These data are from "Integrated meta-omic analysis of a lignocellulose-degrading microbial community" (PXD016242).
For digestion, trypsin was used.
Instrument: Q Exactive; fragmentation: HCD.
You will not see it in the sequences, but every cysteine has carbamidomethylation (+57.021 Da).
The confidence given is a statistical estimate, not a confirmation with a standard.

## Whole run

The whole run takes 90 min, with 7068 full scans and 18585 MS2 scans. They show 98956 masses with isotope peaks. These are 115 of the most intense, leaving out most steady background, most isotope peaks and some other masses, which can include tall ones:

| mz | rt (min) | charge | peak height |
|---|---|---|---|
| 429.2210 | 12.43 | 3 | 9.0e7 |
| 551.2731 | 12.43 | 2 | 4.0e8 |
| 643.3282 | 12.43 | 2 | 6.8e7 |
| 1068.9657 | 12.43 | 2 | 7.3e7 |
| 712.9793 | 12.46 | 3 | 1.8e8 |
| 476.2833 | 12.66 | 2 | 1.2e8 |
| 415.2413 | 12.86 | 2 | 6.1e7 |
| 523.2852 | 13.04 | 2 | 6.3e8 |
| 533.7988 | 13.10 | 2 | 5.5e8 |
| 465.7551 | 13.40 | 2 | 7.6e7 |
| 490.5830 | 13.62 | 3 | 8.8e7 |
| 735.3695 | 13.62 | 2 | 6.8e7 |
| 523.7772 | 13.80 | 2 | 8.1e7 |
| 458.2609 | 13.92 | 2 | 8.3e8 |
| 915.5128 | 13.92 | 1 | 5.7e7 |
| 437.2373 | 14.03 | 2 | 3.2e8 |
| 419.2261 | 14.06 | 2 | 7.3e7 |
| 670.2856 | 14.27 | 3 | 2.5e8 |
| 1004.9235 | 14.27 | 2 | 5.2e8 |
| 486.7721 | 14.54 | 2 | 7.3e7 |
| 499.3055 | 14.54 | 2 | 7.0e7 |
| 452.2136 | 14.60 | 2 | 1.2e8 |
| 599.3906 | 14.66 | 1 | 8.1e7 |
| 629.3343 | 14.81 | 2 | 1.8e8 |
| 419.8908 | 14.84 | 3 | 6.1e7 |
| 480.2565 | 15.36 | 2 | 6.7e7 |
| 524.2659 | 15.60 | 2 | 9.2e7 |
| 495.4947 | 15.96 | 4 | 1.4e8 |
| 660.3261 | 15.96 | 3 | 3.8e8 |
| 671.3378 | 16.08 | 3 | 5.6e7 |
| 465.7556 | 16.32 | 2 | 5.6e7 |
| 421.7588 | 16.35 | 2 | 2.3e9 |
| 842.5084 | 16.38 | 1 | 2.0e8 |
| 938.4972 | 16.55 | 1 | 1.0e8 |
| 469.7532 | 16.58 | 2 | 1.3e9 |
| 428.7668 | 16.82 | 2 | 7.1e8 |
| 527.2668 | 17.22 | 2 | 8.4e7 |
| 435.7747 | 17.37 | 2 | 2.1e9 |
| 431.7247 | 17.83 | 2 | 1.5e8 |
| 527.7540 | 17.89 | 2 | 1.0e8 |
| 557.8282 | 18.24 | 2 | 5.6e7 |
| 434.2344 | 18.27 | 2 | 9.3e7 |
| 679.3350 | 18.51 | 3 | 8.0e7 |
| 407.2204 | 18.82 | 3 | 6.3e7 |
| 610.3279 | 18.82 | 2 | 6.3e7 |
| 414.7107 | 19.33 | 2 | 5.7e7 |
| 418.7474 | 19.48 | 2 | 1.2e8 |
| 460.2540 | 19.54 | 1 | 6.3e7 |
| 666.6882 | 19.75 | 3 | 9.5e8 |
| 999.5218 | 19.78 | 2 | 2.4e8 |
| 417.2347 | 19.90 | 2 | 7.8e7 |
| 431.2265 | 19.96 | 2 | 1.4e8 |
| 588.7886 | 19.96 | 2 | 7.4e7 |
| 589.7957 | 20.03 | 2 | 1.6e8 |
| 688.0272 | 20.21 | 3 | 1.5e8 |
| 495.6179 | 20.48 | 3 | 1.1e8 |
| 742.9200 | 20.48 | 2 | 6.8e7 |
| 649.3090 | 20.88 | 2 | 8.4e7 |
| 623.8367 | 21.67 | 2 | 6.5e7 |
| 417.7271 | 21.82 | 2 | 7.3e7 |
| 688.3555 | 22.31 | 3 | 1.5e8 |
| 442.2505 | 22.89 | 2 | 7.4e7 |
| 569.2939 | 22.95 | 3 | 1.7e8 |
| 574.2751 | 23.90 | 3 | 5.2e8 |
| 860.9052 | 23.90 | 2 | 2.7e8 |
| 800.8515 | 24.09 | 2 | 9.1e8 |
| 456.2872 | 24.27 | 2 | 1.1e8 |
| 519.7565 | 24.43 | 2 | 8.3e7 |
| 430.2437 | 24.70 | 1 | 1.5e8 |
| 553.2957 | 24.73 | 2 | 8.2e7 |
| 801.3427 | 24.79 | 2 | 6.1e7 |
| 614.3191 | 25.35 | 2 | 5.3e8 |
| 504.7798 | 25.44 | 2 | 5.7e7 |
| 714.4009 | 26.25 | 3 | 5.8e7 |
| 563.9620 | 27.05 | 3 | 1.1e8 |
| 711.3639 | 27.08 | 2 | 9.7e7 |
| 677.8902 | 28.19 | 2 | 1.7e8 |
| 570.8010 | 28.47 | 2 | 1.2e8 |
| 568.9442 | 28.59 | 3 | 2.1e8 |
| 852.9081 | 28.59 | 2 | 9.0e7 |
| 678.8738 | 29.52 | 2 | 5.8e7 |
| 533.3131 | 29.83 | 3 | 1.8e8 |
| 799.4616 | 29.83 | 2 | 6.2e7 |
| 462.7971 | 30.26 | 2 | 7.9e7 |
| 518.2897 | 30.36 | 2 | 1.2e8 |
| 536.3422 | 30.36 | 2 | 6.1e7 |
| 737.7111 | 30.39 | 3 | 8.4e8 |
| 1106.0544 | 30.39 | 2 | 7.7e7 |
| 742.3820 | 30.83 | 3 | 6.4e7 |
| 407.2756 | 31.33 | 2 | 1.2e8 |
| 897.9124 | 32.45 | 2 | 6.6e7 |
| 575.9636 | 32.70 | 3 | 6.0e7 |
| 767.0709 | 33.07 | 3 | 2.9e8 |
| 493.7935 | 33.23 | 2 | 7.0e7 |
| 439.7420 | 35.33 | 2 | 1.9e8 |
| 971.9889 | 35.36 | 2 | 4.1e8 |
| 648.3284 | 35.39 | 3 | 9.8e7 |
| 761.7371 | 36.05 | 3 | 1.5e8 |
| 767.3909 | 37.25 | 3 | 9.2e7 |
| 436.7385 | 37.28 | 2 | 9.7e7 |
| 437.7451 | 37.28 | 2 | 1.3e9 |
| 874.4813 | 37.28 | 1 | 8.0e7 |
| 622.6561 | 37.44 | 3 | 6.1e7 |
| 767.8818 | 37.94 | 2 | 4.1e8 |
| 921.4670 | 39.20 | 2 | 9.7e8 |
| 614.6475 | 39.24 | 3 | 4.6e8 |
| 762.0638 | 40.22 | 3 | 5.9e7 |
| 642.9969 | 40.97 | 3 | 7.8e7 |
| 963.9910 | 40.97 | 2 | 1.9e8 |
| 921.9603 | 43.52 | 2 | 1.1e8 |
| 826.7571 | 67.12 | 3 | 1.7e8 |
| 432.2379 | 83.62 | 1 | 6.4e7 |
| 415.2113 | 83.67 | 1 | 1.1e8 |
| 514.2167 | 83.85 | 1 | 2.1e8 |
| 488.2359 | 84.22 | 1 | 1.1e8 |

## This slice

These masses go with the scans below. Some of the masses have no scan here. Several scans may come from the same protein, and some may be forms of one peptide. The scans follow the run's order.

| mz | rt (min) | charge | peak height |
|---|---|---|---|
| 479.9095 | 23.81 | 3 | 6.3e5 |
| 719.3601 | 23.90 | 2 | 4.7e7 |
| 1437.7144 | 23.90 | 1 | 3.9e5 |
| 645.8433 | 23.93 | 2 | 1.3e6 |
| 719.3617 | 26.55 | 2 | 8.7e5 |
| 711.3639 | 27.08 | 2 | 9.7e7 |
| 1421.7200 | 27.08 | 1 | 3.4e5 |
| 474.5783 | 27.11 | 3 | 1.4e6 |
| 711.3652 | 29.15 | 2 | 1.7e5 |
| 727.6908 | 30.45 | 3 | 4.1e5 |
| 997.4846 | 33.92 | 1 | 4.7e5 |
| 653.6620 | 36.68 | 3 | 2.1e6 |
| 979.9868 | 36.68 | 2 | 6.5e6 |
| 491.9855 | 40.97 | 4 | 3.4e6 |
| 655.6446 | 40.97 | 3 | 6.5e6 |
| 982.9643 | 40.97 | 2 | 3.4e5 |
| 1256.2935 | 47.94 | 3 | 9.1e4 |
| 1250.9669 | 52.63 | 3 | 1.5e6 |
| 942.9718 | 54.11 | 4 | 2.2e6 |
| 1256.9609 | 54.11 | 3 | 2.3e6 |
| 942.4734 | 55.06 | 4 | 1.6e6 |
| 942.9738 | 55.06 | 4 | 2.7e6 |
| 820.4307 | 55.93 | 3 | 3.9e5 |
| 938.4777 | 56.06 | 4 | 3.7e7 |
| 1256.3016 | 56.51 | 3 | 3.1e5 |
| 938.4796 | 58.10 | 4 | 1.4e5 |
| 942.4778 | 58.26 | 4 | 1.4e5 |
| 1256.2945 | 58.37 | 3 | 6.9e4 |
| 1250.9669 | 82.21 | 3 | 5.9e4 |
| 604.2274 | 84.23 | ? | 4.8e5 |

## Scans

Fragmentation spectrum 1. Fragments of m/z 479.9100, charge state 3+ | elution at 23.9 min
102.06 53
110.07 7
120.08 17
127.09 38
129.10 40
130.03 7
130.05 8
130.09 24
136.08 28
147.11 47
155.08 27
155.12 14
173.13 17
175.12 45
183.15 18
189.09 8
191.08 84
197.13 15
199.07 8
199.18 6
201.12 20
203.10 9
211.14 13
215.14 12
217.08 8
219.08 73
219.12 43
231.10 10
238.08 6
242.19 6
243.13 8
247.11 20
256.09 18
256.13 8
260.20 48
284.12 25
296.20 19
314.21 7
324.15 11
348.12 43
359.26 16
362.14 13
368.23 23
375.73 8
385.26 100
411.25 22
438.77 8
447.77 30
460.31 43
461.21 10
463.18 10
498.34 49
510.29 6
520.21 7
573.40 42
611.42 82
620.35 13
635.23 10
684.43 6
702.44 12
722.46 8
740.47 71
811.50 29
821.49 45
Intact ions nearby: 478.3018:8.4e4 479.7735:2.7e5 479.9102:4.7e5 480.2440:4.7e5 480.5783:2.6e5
Best candidate: M[Oxidation]VDTGDTELTVLK (confidence 0.99)
Protein: Prepilin-type N-terminal cleavage/methylation domain-containing protein (Cthe_1104, A3DEF7, Acetivibrio thermocellus)
Peak assignments: 102.06 imm(E), 129.10 y1-18, 130.09 y1-17, 147.11 y1, 219.12 a2, 242.19 y2-18, 247.11 b2, 260.20 y2, 296.20 int. LTV-18, 314.21 int. LTV, 359.26 y3, 362.14 b3, 460.31 y4, 463.18 b4, 520.21 b5, 573.40 y5, 635.23 b6, 684.43 y6-18, 702.44 y6

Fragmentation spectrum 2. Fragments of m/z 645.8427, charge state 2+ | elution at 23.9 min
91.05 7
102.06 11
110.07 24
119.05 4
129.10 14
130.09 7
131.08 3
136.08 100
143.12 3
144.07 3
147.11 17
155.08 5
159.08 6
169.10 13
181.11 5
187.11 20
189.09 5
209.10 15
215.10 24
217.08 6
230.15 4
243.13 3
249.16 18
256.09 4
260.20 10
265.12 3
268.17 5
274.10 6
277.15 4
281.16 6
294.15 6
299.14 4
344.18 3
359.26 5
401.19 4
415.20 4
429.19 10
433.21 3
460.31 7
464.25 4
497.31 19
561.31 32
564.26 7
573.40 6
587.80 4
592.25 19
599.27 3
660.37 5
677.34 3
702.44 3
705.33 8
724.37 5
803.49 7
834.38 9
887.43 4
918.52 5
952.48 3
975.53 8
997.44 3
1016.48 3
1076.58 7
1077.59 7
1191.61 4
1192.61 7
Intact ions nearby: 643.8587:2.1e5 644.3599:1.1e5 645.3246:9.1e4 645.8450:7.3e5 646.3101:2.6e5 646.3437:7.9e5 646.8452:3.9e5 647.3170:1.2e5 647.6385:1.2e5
Relative to scan 1, this peptide measures about 147.04 Da lighter. Recurring here: scan 1's y1, y2, y3, y4, y5 and y6. Shifted by that mass: scan 1's b3 to 215.10 (b2 here).
Best candidate: VDTGDTELTVLK (confidence 0.99)
Protein: Prepilin-type N-terminal cleavage/methylation domain-containing protein (Cthe_1104, A3DEF7, Acetivibrio thermocellus)
Peak assignments: 102.06 imm(E), 129.10 y1-18, 130.09 y1-17, 147.11 y1, 187.11 a2, 215.10 b2, 256.09 int. DTG-18, 260.20 y2, 274.10 int. DTG, 344.18 int. TEL, 359.26 y3, 460.31 y4, 573.40 y5, 702.44 y6, 803.49 y7, 918.52 y8, 975.53 y9, 1076.58 y10, 1077.59 y10 isotope, 1191.61 y11

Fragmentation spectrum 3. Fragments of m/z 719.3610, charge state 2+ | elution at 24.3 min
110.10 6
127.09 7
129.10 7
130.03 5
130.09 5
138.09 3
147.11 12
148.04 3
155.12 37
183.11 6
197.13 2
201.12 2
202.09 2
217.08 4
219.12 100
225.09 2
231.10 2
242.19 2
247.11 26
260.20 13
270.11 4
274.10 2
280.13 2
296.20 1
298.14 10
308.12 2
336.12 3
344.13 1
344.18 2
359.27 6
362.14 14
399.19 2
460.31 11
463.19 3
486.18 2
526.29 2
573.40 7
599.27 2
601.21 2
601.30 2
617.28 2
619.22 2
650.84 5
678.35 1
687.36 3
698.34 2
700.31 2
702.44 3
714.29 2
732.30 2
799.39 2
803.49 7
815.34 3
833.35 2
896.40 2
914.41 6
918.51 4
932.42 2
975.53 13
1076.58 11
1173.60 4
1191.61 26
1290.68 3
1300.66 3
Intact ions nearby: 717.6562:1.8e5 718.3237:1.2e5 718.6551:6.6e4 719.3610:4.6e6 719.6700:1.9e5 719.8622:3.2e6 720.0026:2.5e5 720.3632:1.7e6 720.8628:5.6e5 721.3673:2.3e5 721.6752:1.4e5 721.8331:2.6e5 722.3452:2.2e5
The same neutral mass as scan 1, in a different charge state and at about the same time. The peaks in common include that scan's b3, b4, y1, y2, y3, y4, y5 and y6.
Best candidate: M[Oxidation]VDTGDTELTVLK (confidence 0.99)
Protein: Prepilin-type N-terminal cleavage/methylation domain-containing protein (Cthe_1104, A3DEF7, Acetivibrio thermocellus)
Peak assignments: 129.10 y1-18, 130.09 y1-17, 147.11 y1, 183.11 b2-64, 201.12 int. TV, 217.08 int. DT, 219.12 a2, 231.10 int. TE, 242.19 y2-18, 247.11 b2, 260.20 y2, 274.10 int. DTG, 298.14 b3-64, 344.13 b3-18, 344.18 int. TEL, 359.27 y3, 362.14 b3, 399.19 b4-64, 460.31 y4, 463.19 b4, 573.40 y5, 687.36 precursor-64^2+, 702.44 y6, 803.49 y7, 914.41 b9-64, 918.51 y8, 975.53 y9, 1076.58 y10, 1173.60 y11-18, 1191.61 y11, 1290.68 y12

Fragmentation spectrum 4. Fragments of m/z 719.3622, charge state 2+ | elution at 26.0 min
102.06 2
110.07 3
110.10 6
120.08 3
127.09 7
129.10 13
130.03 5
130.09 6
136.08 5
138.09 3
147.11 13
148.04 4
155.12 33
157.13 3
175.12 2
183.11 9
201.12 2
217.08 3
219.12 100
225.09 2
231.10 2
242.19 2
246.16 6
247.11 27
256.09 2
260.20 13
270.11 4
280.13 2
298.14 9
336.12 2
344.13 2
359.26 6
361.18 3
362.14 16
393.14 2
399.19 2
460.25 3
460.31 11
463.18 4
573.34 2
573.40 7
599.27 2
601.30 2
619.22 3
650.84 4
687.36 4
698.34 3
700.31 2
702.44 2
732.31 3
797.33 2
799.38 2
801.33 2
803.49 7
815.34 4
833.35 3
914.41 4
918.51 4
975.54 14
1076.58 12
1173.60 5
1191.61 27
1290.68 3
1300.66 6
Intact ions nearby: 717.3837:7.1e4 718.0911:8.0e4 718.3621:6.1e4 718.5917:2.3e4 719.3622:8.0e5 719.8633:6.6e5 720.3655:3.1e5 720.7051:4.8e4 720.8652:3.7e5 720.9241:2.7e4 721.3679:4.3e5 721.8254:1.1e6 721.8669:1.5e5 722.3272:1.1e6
The same neutral mass as scan 1, in a different charge state, but 2 min later. Recurring here: that scan's b3, b4, y1, y2, y3, y4, y5 and y6.
Best candidate: M[Oxidation]VDTGDTELTVLK (confidence 0.99)
Protein: Prepilin-type N-terminal cleavage/methylation domain-containing protein (Cthe_1104, A3DEF7, Acetivibrio thermocellus)
Peak assignments: 102.06 imm(E), 129.10 y1-18, 130.09 y1-17, 147.11 y1, 183.11 b2-64, 201.12 int. TV, 217.08 int. DT, 219.12 a2, 231.10 int. TE, 242.19 y2-18, 247.11 b2, 260.20 y2, 298.14 b3-64, 344.13 b3-18, 359.26 y3, 362.14 b3, 399.19 b4-64, 460.31 y4, 463.18 b4, 573.40 y5, 687.36 precursor-64^2+, 702.44 y6, 801.33 b8-64, 803.49 y7, 914.41 b9-64, 918.51 y8, 975.54 y9, 1076.58 y10, 1173.60 y11-18, 1191.61 y11, 1290.68 y12

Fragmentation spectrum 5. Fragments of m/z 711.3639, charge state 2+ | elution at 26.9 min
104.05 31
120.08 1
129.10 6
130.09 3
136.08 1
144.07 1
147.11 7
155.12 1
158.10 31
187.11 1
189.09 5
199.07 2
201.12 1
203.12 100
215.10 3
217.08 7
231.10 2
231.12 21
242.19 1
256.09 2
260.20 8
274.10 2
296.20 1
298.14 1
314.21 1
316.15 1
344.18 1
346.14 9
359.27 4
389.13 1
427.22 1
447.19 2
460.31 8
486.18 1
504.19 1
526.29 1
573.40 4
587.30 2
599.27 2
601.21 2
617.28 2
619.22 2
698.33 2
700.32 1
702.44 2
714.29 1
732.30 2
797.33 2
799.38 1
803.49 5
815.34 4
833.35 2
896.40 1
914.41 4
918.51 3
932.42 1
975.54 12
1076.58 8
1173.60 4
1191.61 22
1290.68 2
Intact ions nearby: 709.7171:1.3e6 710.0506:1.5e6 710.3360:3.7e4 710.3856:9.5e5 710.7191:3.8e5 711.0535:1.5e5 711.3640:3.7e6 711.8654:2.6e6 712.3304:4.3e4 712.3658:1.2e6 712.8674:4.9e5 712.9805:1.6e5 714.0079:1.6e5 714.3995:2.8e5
Against scan 3, the neutral mass is about 15.99 Da lighter. Recurring here: scan 3's y5, y6, y7, y8, y9, y10, y11 and y12. Moved by the same mass: that scan's b2 to 231.12, b3 to 346.14, b4 to 447.19.
Best candidate: MVDTGDTELTVLK (confidence 0.99)
Protein: Prepilin-type N-terminal cleavage/methylation domain-containing protein (Cthe_1104, A3DEF7, Acetivibrio thermocellus)
Peak assignments: 104.05 imm(M), 129.10 y1-18, 130.09 y1-17, 147.11 y1, 187.11 int. VD-28, 189.09 int. DT-28, 199.07 int. DT-18, 201.12 int. TV, 203.12 a2, 215.10 int. VD, 217.08 int. DT, 231.10 int. TE, 231.12 b2, 242.19 y2-18, 256.09 int. DTG-18, 260.20 y2, 274.10 int. DTG, 296.20 int. LTV-18, 298.14 int. VDT-18, 314.21 int. LTV, 316.15 int. VDT, 344.18 int. TEL, 346.14 b3, 359.27 y3, 389.13 int. DTGD, 447.19 b4, 460.31 y4, 573.40 y5, 587.30 y11-18^2+, 702.44 y6, 803.49 y7, 918.51 y8, 975.54 y9, 1076.58 y10, 1173.60 y11-18, 1191.61 y11, 1290.68 y12

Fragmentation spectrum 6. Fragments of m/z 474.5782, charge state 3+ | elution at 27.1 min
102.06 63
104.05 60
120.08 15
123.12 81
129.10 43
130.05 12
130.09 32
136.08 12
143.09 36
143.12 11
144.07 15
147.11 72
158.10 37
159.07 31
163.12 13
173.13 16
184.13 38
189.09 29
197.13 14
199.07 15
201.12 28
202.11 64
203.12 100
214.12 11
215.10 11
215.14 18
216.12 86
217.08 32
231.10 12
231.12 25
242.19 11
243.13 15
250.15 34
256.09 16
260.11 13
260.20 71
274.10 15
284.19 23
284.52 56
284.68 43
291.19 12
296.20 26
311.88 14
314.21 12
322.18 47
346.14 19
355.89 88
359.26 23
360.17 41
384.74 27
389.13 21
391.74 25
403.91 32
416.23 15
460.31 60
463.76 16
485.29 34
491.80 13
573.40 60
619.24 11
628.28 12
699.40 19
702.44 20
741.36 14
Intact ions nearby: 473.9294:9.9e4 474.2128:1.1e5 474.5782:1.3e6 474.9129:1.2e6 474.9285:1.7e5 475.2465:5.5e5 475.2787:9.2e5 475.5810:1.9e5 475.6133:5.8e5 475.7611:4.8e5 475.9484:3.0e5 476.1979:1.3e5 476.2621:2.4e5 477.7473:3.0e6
Same neutral mass as scan 5, in a different charge state and at about the same time. Shared peaks include that scan's b2, b3, y1, y2, y3, y4, y5 and y6.
Best candidate: MVDTGDTELTVLK (confidence 0.99)
Protein: Prepilin-type N-terminal cleavage/methylation domain-containing protein (Cthe_1104, A3DEF7, Acetivibrio thermocellus)
Peak assignments: 102.06 imm(E), 104.05 imm(M), 129.10 y1-18, 130.09 y1-17, 147.11 y1, 203.12 a2, 231.12 b2, 242.19 y2-18, 256.09 int. DTG-18, 260.20 y2, 274.10 int. DTG, 296.20 int. LTV-18, 314.21 int. LTV, 346.14 b3, 359.26 y3, 389.13 int. DTGD, 460.31 y4, 573.40 y5, 619.24 b6, 702.44 y6

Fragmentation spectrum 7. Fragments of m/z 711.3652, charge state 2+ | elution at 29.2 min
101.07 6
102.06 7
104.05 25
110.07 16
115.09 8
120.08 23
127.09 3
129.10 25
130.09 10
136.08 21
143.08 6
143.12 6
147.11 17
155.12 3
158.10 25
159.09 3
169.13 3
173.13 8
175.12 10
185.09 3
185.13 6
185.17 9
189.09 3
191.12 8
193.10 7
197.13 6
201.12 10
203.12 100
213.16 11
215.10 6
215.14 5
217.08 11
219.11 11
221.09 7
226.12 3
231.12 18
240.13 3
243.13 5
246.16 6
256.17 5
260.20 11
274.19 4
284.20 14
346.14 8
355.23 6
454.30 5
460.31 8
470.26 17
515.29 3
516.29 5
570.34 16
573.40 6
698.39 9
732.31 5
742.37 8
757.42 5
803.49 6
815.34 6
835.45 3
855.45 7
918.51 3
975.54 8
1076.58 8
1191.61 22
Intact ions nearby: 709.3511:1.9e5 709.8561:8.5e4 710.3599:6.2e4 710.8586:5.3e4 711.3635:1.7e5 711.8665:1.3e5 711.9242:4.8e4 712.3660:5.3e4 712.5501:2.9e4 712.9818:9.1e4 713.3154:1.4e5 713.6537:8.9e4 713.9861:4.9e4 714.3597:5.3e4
Same precursor as scan 5, but 2 min later. Shared peaks include scan 5's y2, y4, y5, y7, y8, y9, y10 and y11.
Best candidate: MVDTGDTELTVLK (confidence 0.99)
Protein: Prepilin-type N-terminal cleavage/methylation domain-containing protein (Cthe_1104, A3DEF7, Acetivibrio thermocellus)
Peak assignments: 102.06 imm(E), 104.05 imm(M), 129.10 y1-18, 130.09 y1-17, 147.11 y1, 203.12 a2, 231.12 b2, 260.20 y2, 346.14 b3, 460.31 y4, 573.40 y5, 803.49 y7, 918.51 y8, 975.54 y9, 1076.58 y10, 1191.61 y11

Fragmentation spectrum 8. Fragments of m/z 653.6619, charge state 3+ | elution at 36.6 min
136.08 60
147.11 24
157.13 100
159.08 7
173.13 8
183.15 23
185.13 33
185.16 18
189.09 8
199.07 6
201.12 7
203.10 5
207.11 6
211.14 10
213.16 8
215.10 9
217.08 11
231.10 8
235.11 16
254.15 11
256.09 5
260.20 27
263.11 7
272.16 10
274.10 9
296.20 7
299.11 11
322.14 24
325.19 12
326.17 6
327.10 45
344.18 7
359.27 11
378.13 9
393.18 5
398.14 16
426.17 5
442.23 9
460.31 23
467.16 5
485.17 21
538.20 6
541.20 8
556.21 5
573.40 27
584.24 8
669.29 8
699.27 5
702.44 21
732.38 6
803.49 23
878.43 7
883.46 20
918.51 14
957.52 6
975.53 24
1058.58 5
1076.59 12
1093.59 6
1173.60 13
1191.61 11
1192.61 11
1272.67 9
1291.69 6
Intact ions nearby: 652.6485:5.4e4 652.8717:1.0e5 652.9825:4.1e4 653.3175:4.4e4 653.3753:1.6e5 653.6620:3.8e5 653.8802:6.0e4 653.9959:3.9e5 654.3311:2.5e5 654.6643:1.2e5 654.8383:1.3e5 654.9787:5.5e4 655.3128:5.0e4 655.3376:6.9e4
Compared with scan 7, this peptide measures about 537.25 Da heavier. Shared peaks include scan 7's y2, y4, y5, y7, y8, y9, y10 and y11.
Best candidate: AISAYM[Dioxidation]VDTGDTELTVLK (confidence 0.85)
Protein: Prepilin-type N-terminal cleavage/methylation domain-containing protein (Cthe_1104, A3DEF7, Acetivibrio thermocellus)
Peak assignments: 136.08 imm(Y), 147.11 y1, 157.13 a2, 159.08 int. SA, 173.13 int. IS-28, 185.13 b2, 185.16 int. VL-28, 189.09 int. DT-28, 199.07 int. DT-18, 201.12 int. IS, 203.10 int. TE-28, 213.16 int. VL, 215.10 int. VD, 217.08 int. DT, 231.10 int. TE, 235.11 int. M[Dioxidation]V-28, 254.15 b3-18, 256.09 int. DTG-18, 260.20 y2, 263.11 int. M[Dioxidation]V, 272.16 b3, 274.10 int. DTG, 299.11 int. YM[Dioxidation]-28, 322.14 int. SAY, 325.19 b4-18, 326.17 int. TEL-18, 327.10 int. YM[Dioxidation], 344.18 int. TEL, 359.27 y3, 378.13 int. M[Dioxidation]VD, 398.14 int. AYM[Dioxidation], 426.17 int. YM[Dioxidation]V, 460.31 y4, 485.17 int. SAYM[Dioxidation], 541.20 int. YM[Dioxidation]VD, 573.40 y5, 669.29 b6, 702.44 y6, 803.49 y7, 918.51 y8, 957.52 y9-18, 975.53 y9, 1058.58 y10-18, 1076.59 y10, 1173.60 y11-18, 1191.61 y11, 1192.61 y11 isotope, 1272.67 y12-18

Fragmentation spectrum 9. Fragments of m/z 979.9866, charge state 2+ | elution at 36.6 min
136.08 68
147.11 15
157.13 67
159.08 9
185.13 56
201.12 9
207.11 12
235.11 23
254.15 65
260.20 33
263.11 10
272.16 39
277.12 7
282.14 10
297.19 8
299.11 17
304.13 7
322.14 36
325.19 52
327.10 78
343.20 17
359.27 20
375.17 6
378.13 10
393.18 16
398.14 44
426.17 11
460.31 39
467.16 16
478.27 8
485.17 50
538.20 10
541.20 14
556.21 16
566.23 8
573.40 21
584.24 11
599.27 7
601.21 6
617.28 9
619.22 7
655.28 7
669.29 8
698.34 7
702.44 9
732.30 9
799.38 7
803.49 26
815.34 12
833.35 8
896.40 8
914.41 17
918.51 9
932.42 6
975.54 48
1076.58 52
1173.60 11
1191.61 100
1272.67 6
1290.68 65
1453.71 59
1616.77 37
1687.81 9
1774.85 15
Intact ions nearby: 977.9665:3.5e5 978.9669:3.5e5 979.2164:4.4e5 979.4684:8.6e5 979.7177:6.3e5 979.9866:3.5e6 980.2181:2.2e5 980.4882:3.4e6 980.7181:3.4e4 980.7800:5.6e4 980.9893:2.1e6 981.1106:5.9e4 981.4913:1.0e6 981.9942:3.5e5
The same neutral mass as scan 8, at another charge and at about the same time. Shared peaks include that scan's y4, y5, y6, y7, y8, y9, y10 and y11.
Best candidate: AISAYM[Dioxidation]VDTGDTELTVLK (confidence 0.90)
Protein: Prepilin-type N-terminal cleavage/methylation domain-containing protein (Cthe_1104, A3DEF7, Acetivibrio thermocellus)
Peak assignments: 136.08 imm(Y), 147.11 y1, 157.13 a2, 159.08 int. SA, 185.13 b2, 201.12 int. IS, 207.11 int. AY-28, 235.11 int. AY, 254.15 b3-18, 260.20 y2, 263.11 int. M[Dioxidation]V, 272.16 b3, 299.11 int. YM[Dioxidation]-28, 304.13 int. SAY-18, 322.14 int. SAY, 325.19 b4-18, 327.10 int. YM[Dioxidation], 343.20 b4, 359.27 y3, 378.13 int. M[Dioxidation]VD, 398.14 int. AYM[Dioxidation], 426.17 int. YM[Dioxidation]V, 460.31 y4, 485.17 int. SAYM[Dioxidation], 541.20 int. YM[Dioxidation]VD, 573.40 y5, 669.29 b6, 702.44 y6, 803.49 y7, 918.51 y8, 975.54 y9, 1076.58 y10, 1173.60 y11-18, 1191.61 y11, 1272.67 y12-18, 1290.68 y12, 1453.71 y13, 1616.77 y14, 1687.81 y15, 1774.85 y16

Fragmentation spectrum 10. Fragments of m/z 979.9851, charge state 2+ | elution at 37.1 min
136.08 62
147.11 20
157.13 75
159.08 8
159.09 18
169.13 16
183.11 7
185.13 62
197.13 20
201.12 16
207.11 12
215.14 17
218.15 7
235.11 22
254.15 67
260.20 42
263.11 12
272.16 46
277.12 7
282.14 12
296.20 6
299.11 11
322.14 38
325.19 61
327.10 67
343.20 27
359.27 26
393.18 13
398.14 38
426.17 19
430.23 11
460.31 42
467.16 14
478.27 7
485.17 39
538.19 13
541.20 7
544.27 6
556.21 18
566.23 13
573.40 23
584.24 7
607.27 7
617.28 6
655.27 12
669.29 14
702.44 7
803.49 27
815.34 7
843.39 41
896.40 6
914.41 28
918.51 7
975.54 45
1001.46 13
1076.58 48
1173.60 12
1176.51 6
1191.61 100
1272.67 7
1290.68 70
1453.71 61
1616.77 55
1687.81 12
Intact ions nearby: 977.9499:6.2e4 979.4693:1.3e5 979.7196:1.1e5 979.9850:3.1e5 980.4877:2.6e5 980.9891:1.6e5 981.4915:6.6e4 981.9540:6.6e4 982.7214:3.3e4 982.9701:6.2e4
The same precursor as scan 9 and at about the same time. Recurring here: that scan's y8, y9, y10, y11, y12, y13, y14 and y15.
Best candidate: AISAYM[Dioxidation]VDTGDTELTVLK (confidence 0.90)
Protein: Prepilin-type N-terminal cleavage/methylation domain-containing protein (Cthe_1104, A3DEF7, Acetivibrio thermocellus)
Peak assignments: 136.08 imm(Y), 147.11 y1, 157.13 a2, 159.08 int. SA, 183.11 int. IS-18, 185.13 b2, 197.13 int. LT-18, 201.12 int. IS, 207.11 int. AY-28, 215.14 int. LT, 235.11 int. AY, 254.15 b3-18, 260.20 y2, 263.11 int. M[Dioxidation]V, 272.16 b3, 299.11 int. YM[Dioxidation]-28, 322.14 int. SAY, 325.19 b4-18, 327.10 int. YM[Dioxidation], 343.20 b4, 359.27 y3, 398.14 int. AYM[Dioxidation], 426.17 int. YM[Dioxidation]V, 460.31 y4, 485.17 int. SAYM[Dioxidation], 541.20 int. YM[Dioxidation]VD, 573.40 y5, 669.29 b6, 702.44 y6, 803.49 y7, 918.51 y8, 975.54 y9, 1076.58 y10, 1173.60 y11-18, 1191.61 y11, 1272.67 y12-18, 1290.68 y12, 1453.71 y13, 1616.77 y14, 1687.81 y15

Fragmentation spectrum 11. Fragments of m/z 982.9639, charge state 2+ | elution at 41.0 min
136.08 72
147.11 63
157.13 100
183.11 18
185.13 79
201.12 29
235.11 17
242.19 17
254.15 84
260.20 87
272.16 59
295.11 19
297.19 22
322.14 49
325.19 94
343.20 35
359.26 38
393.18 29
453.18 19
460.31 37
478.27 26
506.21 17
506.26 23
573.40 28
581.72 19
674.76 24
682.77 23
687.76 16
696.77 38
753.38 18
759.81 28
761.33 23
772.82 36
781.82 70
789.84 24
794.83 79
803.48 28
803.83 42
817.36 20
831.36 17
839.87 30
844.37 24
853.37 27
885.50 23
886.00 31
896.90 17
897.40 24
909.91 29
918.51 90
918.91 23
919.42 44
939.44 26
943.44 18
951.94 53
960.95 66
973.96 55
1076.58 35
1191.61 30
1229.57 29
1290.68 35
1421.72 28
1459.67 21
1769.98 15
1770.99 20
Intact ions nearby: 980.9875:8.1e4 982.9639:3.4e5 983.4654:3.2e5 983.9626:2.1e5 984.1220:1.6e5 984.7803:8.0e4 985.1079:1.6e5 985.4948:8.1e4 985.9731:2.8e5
Relative to scan 8, the neutral mass is about 5.95 Da heavier. The peaks in common include that scan's y1, y2, y3, y4, y5, y7, y8 and y10.
Best candidate: AISAYMVDTGDTELTVLK plus a calcium ion in place of two protons (+37.947 Da), site not determined (confidence 0.90)
Protein: Prepilin-type N-terminal cleavage/methylation domain-containing protein (Cthe_1104, A3DEF7, Acetivibrio thermocellus)
Peak assignments: 136.08 imm(Y), 147.11 y1, 157.13 a2, 183.11 int. IS-18, 185.13 b2, 201.12 int. IS, 235.11 int. AY, 242.19 y2-18, 254.15 b3-18, 260.20 y2, 272.16 b3, 295.11 int. YM, 322.14 int. SAY, 325.19 b4-18, 343.20 b4, 359.26 y3, 453.18 int. SAYM, 460.31 y4, 478.27 a5, 506.26 b5, 573.40 y5, 803.48 y7, 918.51 y8, 973.96 precursor-18^2+, 1076.58 y10, 1229.57 y11, 1459.67 y13

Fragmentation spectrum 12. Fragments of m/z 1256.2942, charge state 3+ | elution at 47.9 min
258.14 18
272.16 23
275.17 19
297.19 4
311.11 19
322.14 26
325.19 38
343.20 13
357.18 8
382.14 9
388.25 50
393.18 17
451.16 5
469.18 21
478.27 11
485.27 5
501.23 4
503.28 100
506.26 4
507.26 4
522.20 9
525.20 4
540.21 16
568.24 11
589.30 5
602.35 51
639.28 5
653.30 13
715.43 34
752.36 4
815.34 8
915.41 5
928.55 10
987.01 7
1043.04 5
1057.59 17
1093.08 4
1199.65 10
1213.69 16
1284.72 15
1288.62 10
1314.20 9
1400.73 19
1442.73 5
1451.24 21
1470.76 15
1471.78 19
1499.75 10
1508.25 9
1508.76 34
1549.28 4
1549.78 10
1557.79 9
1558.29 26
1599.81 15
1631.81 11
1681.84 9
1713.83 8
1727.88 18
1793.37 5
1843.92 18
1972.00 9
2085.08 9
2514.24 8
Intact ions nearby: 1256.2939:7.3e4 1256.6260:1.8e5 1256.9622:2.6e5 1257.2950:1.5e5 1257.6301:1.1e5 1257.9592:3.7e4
Best candidate: unassigned

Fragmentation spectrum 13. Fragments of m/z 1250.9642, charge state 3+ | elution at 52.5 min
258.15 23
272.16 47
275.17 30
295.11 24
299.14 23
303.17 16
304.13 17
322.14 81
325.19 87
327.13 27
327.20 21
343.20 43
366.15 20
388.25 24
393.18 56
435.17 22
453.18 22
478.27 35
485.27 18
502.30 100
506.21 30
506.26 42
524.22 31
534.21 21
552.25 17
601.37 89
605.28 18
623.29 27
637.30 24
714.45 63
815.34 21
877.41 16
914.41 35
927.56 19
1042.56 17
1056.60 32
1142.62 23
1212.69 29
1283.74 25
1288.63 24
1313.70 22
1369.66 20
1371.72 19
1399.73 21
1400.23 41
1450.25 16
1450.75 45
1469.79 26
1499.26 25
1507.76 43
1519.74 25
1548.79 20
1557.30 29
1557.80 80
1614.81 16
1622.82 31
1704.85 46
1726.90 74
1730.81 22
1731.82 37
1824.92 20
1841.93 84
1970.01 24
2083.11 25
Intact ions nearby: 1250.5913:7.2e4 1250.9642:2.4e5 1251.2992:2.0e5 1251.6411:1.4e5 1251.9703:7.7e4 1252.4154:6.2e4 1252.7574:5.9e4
Best candidate: no peptide assigned

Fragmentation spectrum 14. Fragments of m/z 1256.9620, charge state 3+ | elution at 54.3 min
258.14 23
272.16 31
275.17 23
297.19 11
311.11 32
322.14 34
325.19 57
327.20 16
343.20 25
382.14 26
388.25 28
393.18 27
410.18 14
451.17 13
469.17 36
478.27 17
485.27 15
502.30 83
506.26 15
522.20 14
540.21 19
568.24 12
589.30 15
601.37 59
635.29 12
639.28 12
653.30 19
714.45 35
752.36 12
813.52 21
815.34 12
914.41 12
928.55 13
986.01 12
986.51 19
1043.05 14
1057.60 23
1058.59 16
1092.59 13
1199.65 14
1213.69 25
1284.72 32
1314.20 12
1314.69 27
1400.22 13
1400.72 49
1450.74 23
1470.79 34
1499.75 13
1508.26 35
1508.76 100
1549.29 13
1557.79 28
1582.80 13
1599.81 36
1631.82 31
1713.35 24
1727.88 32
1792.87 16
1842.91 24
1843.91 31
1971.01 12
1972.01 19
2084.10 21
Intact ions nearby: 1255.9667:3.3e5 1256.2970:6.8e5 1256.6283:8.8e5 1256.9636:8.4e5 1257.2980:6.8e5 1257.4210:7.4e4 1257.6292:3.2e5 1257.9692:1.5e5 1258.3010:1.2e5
Against scan 11, the neutral mass is about 1803.95 Da heavier. The peaks in common include that scan's b3, b4 and b5.
Best candidate: AISAYMVDTGDTELTVLKSGAEGSSEVEN[Deamidated]VIVNLQK (confidence 0.90)
Protein: Prepilin-type N-terminal cleavage/methylation domain-containing protein (Cthe_1104, A3DEF7, Acetivibrio thermocellus)
Peak assignments: 258.14 y2-17, 272.16 b3, 275.17 y2, 322.14 int. SAY, 325.19 b4-18, 327.20 int. IVN, 343.20 b4, 388.25 y3, 478.27 a5, 485.27 y4-17, 502.30 y4, 506.26 b5, 601.37 y5, 714.45 y6, 813.52 y7, 928.55 y8, 986.01 y19-18^2+, 986.51 y19-18^2+ isotope, 1043.05 y20-17^2+, 1057.60 y9, 1314.20 y25-18^2+, 1314.69 y25-17^2+, 1400.22 y27-18^2+, 1400.72 y27-17^2+, 1450.74 y28-18^2+, 1499.75 y14-17, 1508.26 y29-18^2+, 1508.76 y29-17^2+, 1557.79 y30-18^2+, 1792.87 y34^2+, 1842.91 y18-18, 1843.91 y18-17, 1971.01 y19-18, 1972.01 y19-18 isotope, 2084.10 y20-18

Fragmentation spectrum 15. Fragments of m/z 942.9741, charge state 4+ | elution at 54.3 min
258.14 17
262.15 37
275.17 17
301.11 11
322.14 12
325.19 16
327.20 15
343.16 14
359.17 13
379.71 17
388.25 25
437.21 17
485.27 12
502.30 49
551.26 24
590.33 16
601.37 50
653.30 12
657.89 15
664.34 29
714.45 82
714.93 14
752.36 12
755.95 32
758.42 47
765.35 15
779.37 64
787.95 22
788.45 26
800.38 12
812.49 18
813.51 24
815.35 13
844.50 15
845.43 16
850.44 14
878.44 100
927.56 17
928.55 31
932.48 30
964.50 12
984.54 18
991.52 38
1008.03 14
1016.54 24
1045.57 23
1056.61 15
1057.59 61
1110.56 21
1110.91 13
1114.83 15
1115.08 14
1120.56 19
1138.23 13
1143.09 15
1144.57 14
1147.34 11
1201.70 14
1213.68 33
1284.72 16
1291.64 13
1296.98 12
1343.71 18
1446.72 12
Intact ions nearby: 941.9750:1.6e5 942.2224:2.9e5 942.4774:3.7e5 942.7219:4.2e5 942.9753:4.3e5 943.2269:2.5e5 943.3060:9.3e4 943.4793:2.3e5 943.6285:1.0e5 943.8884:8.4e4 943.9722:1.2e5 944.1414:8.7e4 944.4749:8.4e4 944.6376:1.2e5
Best candidate: AISAYMVDTGDTELTVLKSGAEGSSEVENVIVNLQK at M+1 (confidence 0.25); else AISAYMVDTGDTELTVLKSGAEGSSEVEN[Deamidated]VIVNLQK (confidence 0.15)
The extra dalton could be deamidation or an isotope peak.
Protein: Prepilin-type N-terminal cleavage/methylation domain-containing protein (Cthe_1104, A3DEF7, Acetivibrio thermocellus), if the peptide is right
Peak assignments for the first candidate: 258.14 y2-17, 275.17 y2, 322.14 int. SAY, 325.19 b4-18, 327.20 int. NVI, 343.16 int. VEN, 388.25 y3, 485.27 y4-17, 502.30 y4, 601.37 y5, 714.45 y6, 813.51 y7, 878.44 y17-17^2+, 927.56 y8, 1056.61 y9, 1284.72 y11

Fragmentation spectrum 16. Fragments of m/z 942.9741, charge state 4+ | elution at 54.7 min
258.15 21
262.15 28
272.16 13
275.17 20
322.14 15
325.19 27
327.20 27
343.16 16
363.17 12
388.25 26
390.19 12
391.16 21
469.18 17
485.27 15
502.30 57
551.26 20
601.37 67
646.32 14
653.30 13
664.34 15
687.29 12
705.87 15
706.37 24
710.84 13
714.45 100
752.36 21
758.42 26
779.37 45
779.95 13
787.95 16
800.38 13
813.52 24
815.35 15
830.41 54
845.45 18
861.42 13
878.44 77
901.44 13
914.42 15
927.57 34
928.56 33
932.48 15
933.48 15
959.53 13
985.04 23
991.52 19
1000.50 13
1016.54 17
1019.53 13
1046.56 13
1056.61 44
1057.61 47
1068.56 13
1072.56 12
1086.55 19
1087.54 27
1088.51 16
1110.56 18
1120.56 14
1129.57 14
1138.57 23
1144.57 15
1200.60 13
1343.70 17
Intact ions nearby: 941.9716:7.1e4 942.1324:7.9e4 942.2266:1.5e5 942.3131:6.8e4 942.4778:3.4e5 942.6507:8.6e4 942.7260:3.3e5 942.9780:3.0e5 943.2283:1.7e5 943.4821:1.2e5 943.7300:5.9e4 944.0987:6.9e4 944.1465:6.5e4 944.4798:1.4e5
Best candidate: AISAYMVDTGDTELTVLKSGAEGSSEVENVIVNLQK at M+1 (confidence 0.25); else AISAYMVDTGDTELTVLKSGAEGSSEVEN[Deamidated]VIVNLQK (confidence 0.10)
The extra dalton could be deamidation or an isotope peak.
Protein: Prepilin-type N-terminal cleavage/methylation domain-containing protein (Cthe_1104, A3DEF7, Acetivibrio thermocellus), if the peptide is right
Peak assignments for the first candidate: 258.15 y2-17, 272.16 b3, 275.17 y2, 322.14 int. SAY, 325.19 b4-18, 327.20 int. NVI, 343.16 int. VEN, 388.25 y3, 485.27 y4-17, 502.30 y4, 601.37 y5, 714.45 y6, 813.52 y7, 878.44 y17-17^2+, 927.57 y8, 1056.61 y9, 1057.61 y9 isotope

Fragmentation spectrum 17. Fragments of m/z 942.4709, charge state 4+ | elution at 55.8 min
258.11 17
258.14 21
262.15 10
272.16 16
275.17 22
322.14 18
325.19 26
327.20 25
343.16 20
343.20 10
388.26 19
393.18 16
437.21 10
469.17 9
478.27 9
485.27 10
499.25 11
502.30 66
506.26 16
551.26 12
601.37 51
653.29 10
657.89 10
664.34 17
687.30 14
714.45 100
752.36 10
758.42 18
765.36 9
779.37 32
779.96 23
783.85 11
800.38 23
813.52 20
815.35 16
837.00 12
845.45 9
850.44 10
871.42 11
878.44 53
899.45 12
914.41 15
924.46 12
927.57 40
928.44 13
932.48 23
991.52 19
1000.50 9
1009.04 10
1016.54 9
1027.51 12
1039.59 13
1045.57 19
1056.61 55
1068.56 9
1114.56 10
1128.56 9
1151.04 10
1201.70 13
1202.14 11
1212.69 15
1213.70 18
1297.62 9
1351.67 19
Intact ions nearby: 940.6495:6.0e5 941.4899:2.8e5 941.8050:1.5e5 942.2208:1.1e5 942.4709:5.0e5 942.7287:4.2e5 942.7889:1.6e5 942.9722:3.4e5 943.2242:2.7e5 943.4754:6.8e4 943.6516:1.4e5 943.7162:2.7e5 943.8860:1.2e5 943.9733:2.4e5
Best candidate: no confident match

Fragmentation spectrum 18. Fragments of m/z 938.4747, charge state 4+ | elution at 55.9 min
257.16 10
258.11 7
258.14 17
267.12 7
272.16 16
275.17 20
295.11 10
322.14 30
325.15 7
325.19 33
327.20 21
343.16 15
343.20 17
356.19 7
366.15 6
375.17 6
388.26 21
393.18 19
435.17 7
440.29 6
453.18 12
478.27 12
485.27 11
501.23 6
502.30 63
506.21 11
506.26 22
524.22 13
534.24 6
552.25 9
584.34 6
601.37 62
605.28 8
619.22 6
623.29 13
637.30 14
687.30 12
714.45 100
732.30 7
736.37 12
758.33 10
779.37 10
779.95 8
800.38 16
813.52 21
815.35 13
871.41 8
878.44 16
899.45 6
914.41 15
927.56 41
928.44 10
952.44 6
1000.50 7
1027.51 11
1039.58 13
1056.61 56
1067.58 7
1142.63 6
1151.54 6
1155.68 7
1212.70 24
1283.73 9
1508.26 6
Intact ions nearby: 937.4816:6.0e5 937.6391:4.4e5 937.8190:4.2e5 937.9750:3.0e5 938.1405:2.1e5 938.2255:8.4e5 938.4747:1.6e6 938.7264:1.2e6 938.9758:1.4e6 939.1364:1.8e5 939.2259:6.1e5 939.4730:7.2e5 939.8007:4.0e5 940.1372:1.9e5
Best candidate: unknown

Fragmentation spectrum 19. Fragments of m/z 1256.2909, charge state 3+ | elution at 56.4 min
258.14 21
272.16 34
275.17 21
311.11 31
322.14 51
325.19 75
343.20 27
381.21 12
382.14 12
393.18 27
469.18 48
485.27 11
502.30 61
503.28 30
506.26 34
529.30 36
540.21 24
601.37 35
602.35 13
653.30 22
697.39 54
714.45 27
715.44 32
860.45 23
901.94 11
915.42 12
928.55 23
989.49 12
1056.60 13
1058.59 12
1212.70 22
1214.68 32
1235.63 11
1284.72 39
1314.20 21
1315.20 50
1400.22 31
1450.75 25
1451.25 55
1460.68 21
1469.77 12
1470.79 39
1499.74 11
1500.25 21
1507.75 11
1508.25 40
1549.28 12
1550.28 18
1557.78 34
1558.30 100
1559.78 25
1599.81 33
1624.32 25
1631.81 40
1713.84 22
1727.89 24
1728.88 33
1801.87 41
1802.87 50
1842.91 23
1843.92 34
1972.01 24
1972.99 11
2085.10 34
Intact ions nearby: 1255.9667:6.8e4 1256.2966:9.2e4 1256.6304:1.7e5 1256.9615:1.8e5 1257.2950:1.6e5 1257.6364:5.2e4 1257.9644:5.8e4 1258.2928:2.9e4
Best candidate: unassigned

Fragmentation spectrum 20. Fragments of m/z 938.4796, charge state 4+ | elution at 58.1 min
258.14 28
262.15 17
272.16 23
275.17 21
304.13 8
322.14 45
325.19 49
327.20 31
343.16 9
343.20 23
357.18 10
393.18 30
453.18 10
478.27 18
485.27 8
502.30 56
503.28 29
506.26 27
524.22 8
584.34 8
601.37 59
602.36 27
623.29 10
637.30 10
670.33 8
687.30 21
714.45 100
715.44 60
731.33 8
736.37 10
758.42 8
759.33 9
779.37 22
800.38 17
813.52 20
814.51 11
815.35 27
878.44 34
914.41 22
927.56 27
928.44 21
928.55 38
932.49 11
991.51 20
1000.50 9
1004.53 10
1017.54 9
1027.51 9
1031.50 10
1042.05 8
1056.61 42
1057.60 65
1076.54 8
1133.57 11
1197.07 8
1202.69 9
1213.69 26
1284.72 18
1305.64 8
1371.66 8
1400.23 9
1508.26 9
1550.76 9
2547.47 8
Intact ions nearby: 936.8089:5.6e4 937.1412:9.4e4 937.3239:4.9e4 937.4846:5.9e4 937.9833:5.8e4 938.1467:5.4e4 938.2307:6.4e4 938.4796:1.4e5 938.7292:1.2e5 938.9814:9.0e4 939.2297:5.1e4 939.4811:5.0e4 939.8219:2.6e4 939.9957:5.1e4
Best candidate: unassigned

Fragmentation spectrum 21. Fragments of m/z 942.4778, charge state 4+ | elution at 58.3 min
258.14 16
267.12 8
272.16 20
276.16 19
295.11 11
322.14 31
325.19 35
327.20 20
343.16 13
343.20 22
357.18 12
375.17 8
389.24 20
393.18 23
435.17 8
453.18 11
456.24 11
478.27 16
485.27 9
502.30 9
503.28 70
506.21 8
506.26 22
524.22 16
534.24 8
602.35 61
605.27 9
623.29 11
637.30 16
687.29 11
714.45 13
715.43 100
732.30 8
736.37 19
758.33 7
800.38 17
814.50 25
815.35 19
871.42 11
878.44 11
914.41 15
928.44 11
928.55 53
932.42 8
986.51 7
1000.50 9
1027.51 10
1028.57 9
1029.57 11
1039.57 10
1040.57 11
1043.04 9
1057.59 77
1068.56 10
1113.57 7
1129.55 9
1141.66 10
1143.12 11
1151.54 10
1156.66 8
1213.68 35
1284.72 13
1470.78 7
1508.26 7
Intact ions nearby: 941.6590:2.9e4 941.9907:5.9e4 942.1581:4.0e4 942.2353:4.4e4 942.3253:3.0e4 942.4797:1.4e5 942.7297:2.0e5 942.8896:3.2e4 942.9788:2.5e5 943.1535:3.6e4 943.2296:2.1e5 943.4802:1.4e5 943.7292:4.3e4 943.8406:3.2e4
Best candidate: none found

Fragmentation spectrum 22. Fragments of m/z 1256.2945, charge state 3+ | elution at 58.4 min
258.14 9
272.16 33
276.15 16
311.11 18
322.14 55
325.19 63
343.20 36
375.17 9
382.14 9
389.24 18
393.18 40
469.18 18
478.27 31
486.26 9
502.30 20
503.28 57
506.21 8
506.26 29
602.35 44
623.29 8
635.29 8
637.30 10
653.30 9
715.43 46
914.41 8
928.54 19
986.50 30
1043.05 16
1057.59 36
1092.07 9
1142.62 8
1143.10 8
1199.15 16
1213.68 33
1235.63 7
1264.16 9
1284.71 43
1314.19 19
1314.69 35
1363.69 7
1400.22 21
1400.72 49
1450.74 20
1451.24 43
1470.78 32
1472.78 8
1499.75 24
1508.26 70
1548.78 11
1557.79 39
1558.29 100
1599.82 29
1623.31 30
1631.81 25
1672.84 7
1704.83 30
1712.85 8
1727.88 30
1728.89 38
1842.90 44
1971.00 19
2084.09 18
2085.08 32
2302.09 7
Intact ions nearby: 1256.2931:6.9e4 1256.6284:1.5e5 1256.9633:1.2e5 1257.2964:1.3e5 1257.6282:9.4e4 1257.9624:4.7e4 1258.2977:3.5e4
Best candidate: unidentified

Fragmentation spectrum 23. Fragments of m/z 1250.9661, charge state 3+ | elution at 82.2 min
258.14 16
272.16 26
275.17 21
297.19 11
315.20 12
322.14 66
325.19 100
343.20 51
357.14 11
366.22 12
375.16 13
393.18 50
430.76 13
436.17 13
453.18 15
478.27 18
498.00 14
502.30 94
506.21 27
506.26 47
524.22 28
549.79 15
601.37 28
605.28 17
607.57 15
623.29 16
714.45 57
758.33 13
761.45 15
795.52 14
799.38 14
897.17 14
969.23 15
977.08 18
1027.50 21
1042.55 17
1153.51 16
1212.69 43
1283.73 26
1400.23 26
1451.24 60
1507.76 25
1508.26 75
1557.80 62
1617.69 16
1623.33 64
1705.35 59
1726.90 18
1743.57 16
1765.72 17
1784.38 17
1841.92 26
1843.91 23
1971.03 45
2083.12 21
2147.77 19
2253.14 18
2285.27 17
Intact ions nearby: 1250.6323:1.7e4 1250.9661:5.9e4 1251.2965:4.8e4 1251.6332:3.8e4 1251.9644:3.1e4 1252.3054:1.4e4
Best candidate: AISAYMVDTGDTELTVLKSGAEGSSEVEN[Ammonia-loss]VIVNLQK (confidence 0.30)
Protein: Prepilin-type N-terminal cleavage/methylation domain-containing protein (Cthe_1104, A3DEF7, Acetivibrio thermocellus), if the peptide is right
Peak assignments: 258.14 y2-17, 272.16 b3, 275.17 y2, 315.20 a4, 322.14 int. SAY, 325.19 b4-18, 343.20 b4, 478.27 a5, 502.30 y4, 506.26 b5, 601.37 y5, 714.45 y6, 1042.55 y20^2+, 1400.23 y27^2+, 1508.26 y29^2+, 1557.80 y30^2+, 1623.33 y31^2+, 1971.03 y19, 2253.14 b22

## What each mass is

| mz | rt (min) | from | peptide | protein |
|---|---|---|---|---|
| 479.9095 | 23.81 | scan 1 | M[Oxidation]VDTGDTELTVLK | Prepilin-type N-terminal cleavage/methylation domain-containing protein (A3DEF7) |
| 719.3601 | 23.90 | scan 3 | M[Oxidation]VDTGDTELTVLK | Prepilin-type N-terminal cleavage/methylation domain-containing protein (A3DEF7) |
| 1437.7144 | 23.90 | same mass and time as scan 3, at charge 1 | M[Oxidation]VDTGDTELTVLK | Prepilin-type N-terminal cleavage/methylation domain-containing protein (A3DEF7) |
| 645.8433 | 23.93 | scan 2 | VDTGDTELTVLK | Prepilin-type N-terminal cleavage/methylation domain-containing protein (A3DEF7) |
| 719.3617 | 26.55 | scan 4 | M[Oxidation]VDTGDTELTVLK | Prepilin-type N-terminal cleavage/methylation domain-containing protein (A3DEF7) |
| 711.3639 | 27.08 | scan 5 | MVDTGDTELTVLK | Prepilin-type N-terminal cleavage/methylation domain-containing protein (A3DEF7) |
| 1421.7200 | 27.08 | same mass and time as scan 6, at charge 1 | MVDTGDTELTVLK | Prepilin-type N-terminal cleavage/methylation domain-containing protein (A3DEF7) |
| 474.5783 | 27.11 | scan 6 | MVDTGDTELTVLK | Prepilin-type N-terminal cleavage/methylation domain-containing protein (A3DEF7) |
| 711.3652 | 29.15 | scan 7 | MVDTGDTELTVLK | Prepilin-type N-terminal cleavage/methylation domain-containing protein (A3DEF7) |
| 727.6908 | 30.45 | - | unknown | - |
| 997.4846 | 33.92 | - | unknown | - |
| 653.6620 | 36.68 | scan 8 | AISAYM[Dioxidation]VDTGDTELTVLK | Prepilin-type N-terminal cleavage/methylation domain-containing protein (A3DEF7) |
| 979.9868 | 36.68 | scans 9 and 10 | AISAYM[Dioxidation]VDTGDTELTVLK | Prepilin-type N-terminal cleavage/methylation domain-containing protein (A3DEF7) |
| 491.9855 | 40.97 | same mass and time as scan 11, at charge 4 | AISAYMVDTGDTELTVLK with a calcium ion in place of two protons (+37.947 Da) (unlocalised) | Prepilin-type N-terminal cleavage/methylation domain-containing protein (A3DEF7) |
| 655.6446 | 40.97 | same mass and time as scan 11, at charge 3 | AISAYMVDTGDTELTVLK and a calcium ion in place of two protons (+37.947 Da), position not fixed by the fragments | Prepilin-type N-terminal cleavage/methylation domain-containing protein (A3DEF7) |
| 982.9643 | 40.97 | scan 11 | AISAYMVDTGDTELTVLK plus a calcium ion in place of two protons (+37.947 Da), site not determined | Prepilin-type N-terminal cleavage/methylation domain-containing protein (A3DEF7) |
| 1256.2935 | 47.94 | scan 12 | unknown | - |
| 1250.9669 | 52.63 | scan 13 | unknown | - |
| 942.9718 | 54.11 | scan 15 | AISAYMVDTGDTELTVLKSGAEGSSEVENVIVNLQK at M+1 (only a guess) | Prepilin-type N-terminal cleavage/methylation domain-containing protein (A3DEF7), if the peptide is right |
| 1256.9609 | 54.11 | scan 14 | AISAYMVDTGDTELTVLKSGAEGSSEVEN[Deamidated]VIVNLQK | Prepilin-type N-terminal cleavage/methylation domain-containing protein (A3DEF7) |
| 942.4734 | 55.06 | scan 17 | unknown | - |
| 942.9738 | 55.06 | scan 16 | AISAYMVDTGDTELTVLKSGAEGSSEVENVIVNLQK at M+1 (only a guess) | Prepilin-type N-terminal cleavage/methylation domain-containing protein (A3DEF7), if the peptide is right |
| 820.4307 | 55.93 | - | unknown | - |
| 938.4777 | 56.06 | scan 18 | unknown | - |
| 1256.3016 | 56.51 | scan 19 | unknown | - |
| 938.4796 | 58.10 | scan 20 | unknown | - |
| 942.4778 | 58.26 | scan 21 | unknown | - |
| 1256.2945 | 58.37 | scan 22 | unknown | - |
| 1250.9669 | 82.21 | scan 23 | AISAYMVDTGDTELTVLKSGAEGSSEVEN[Ammonia-loss]VIVNLQK (only a guess) | Prepilin-type N-terminal cleavage/methylation domain-containing protein (A3DEF7), if the peptide is right |
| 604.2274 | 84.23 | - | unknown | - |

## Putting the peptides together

- Scans 1, 2, 3, 4, 5, 6, 7, 8, 9, 10, 11 and 14: 4 peptides of Prepilin-type N-terminal cleavage/methylation domain-containing protein (Cthe_1104, A3DEF7, Acetivibrio thermocellus). These scans cover residues 56-91 of its 176 residues. Scans 15, 16 and 23 may belong here too.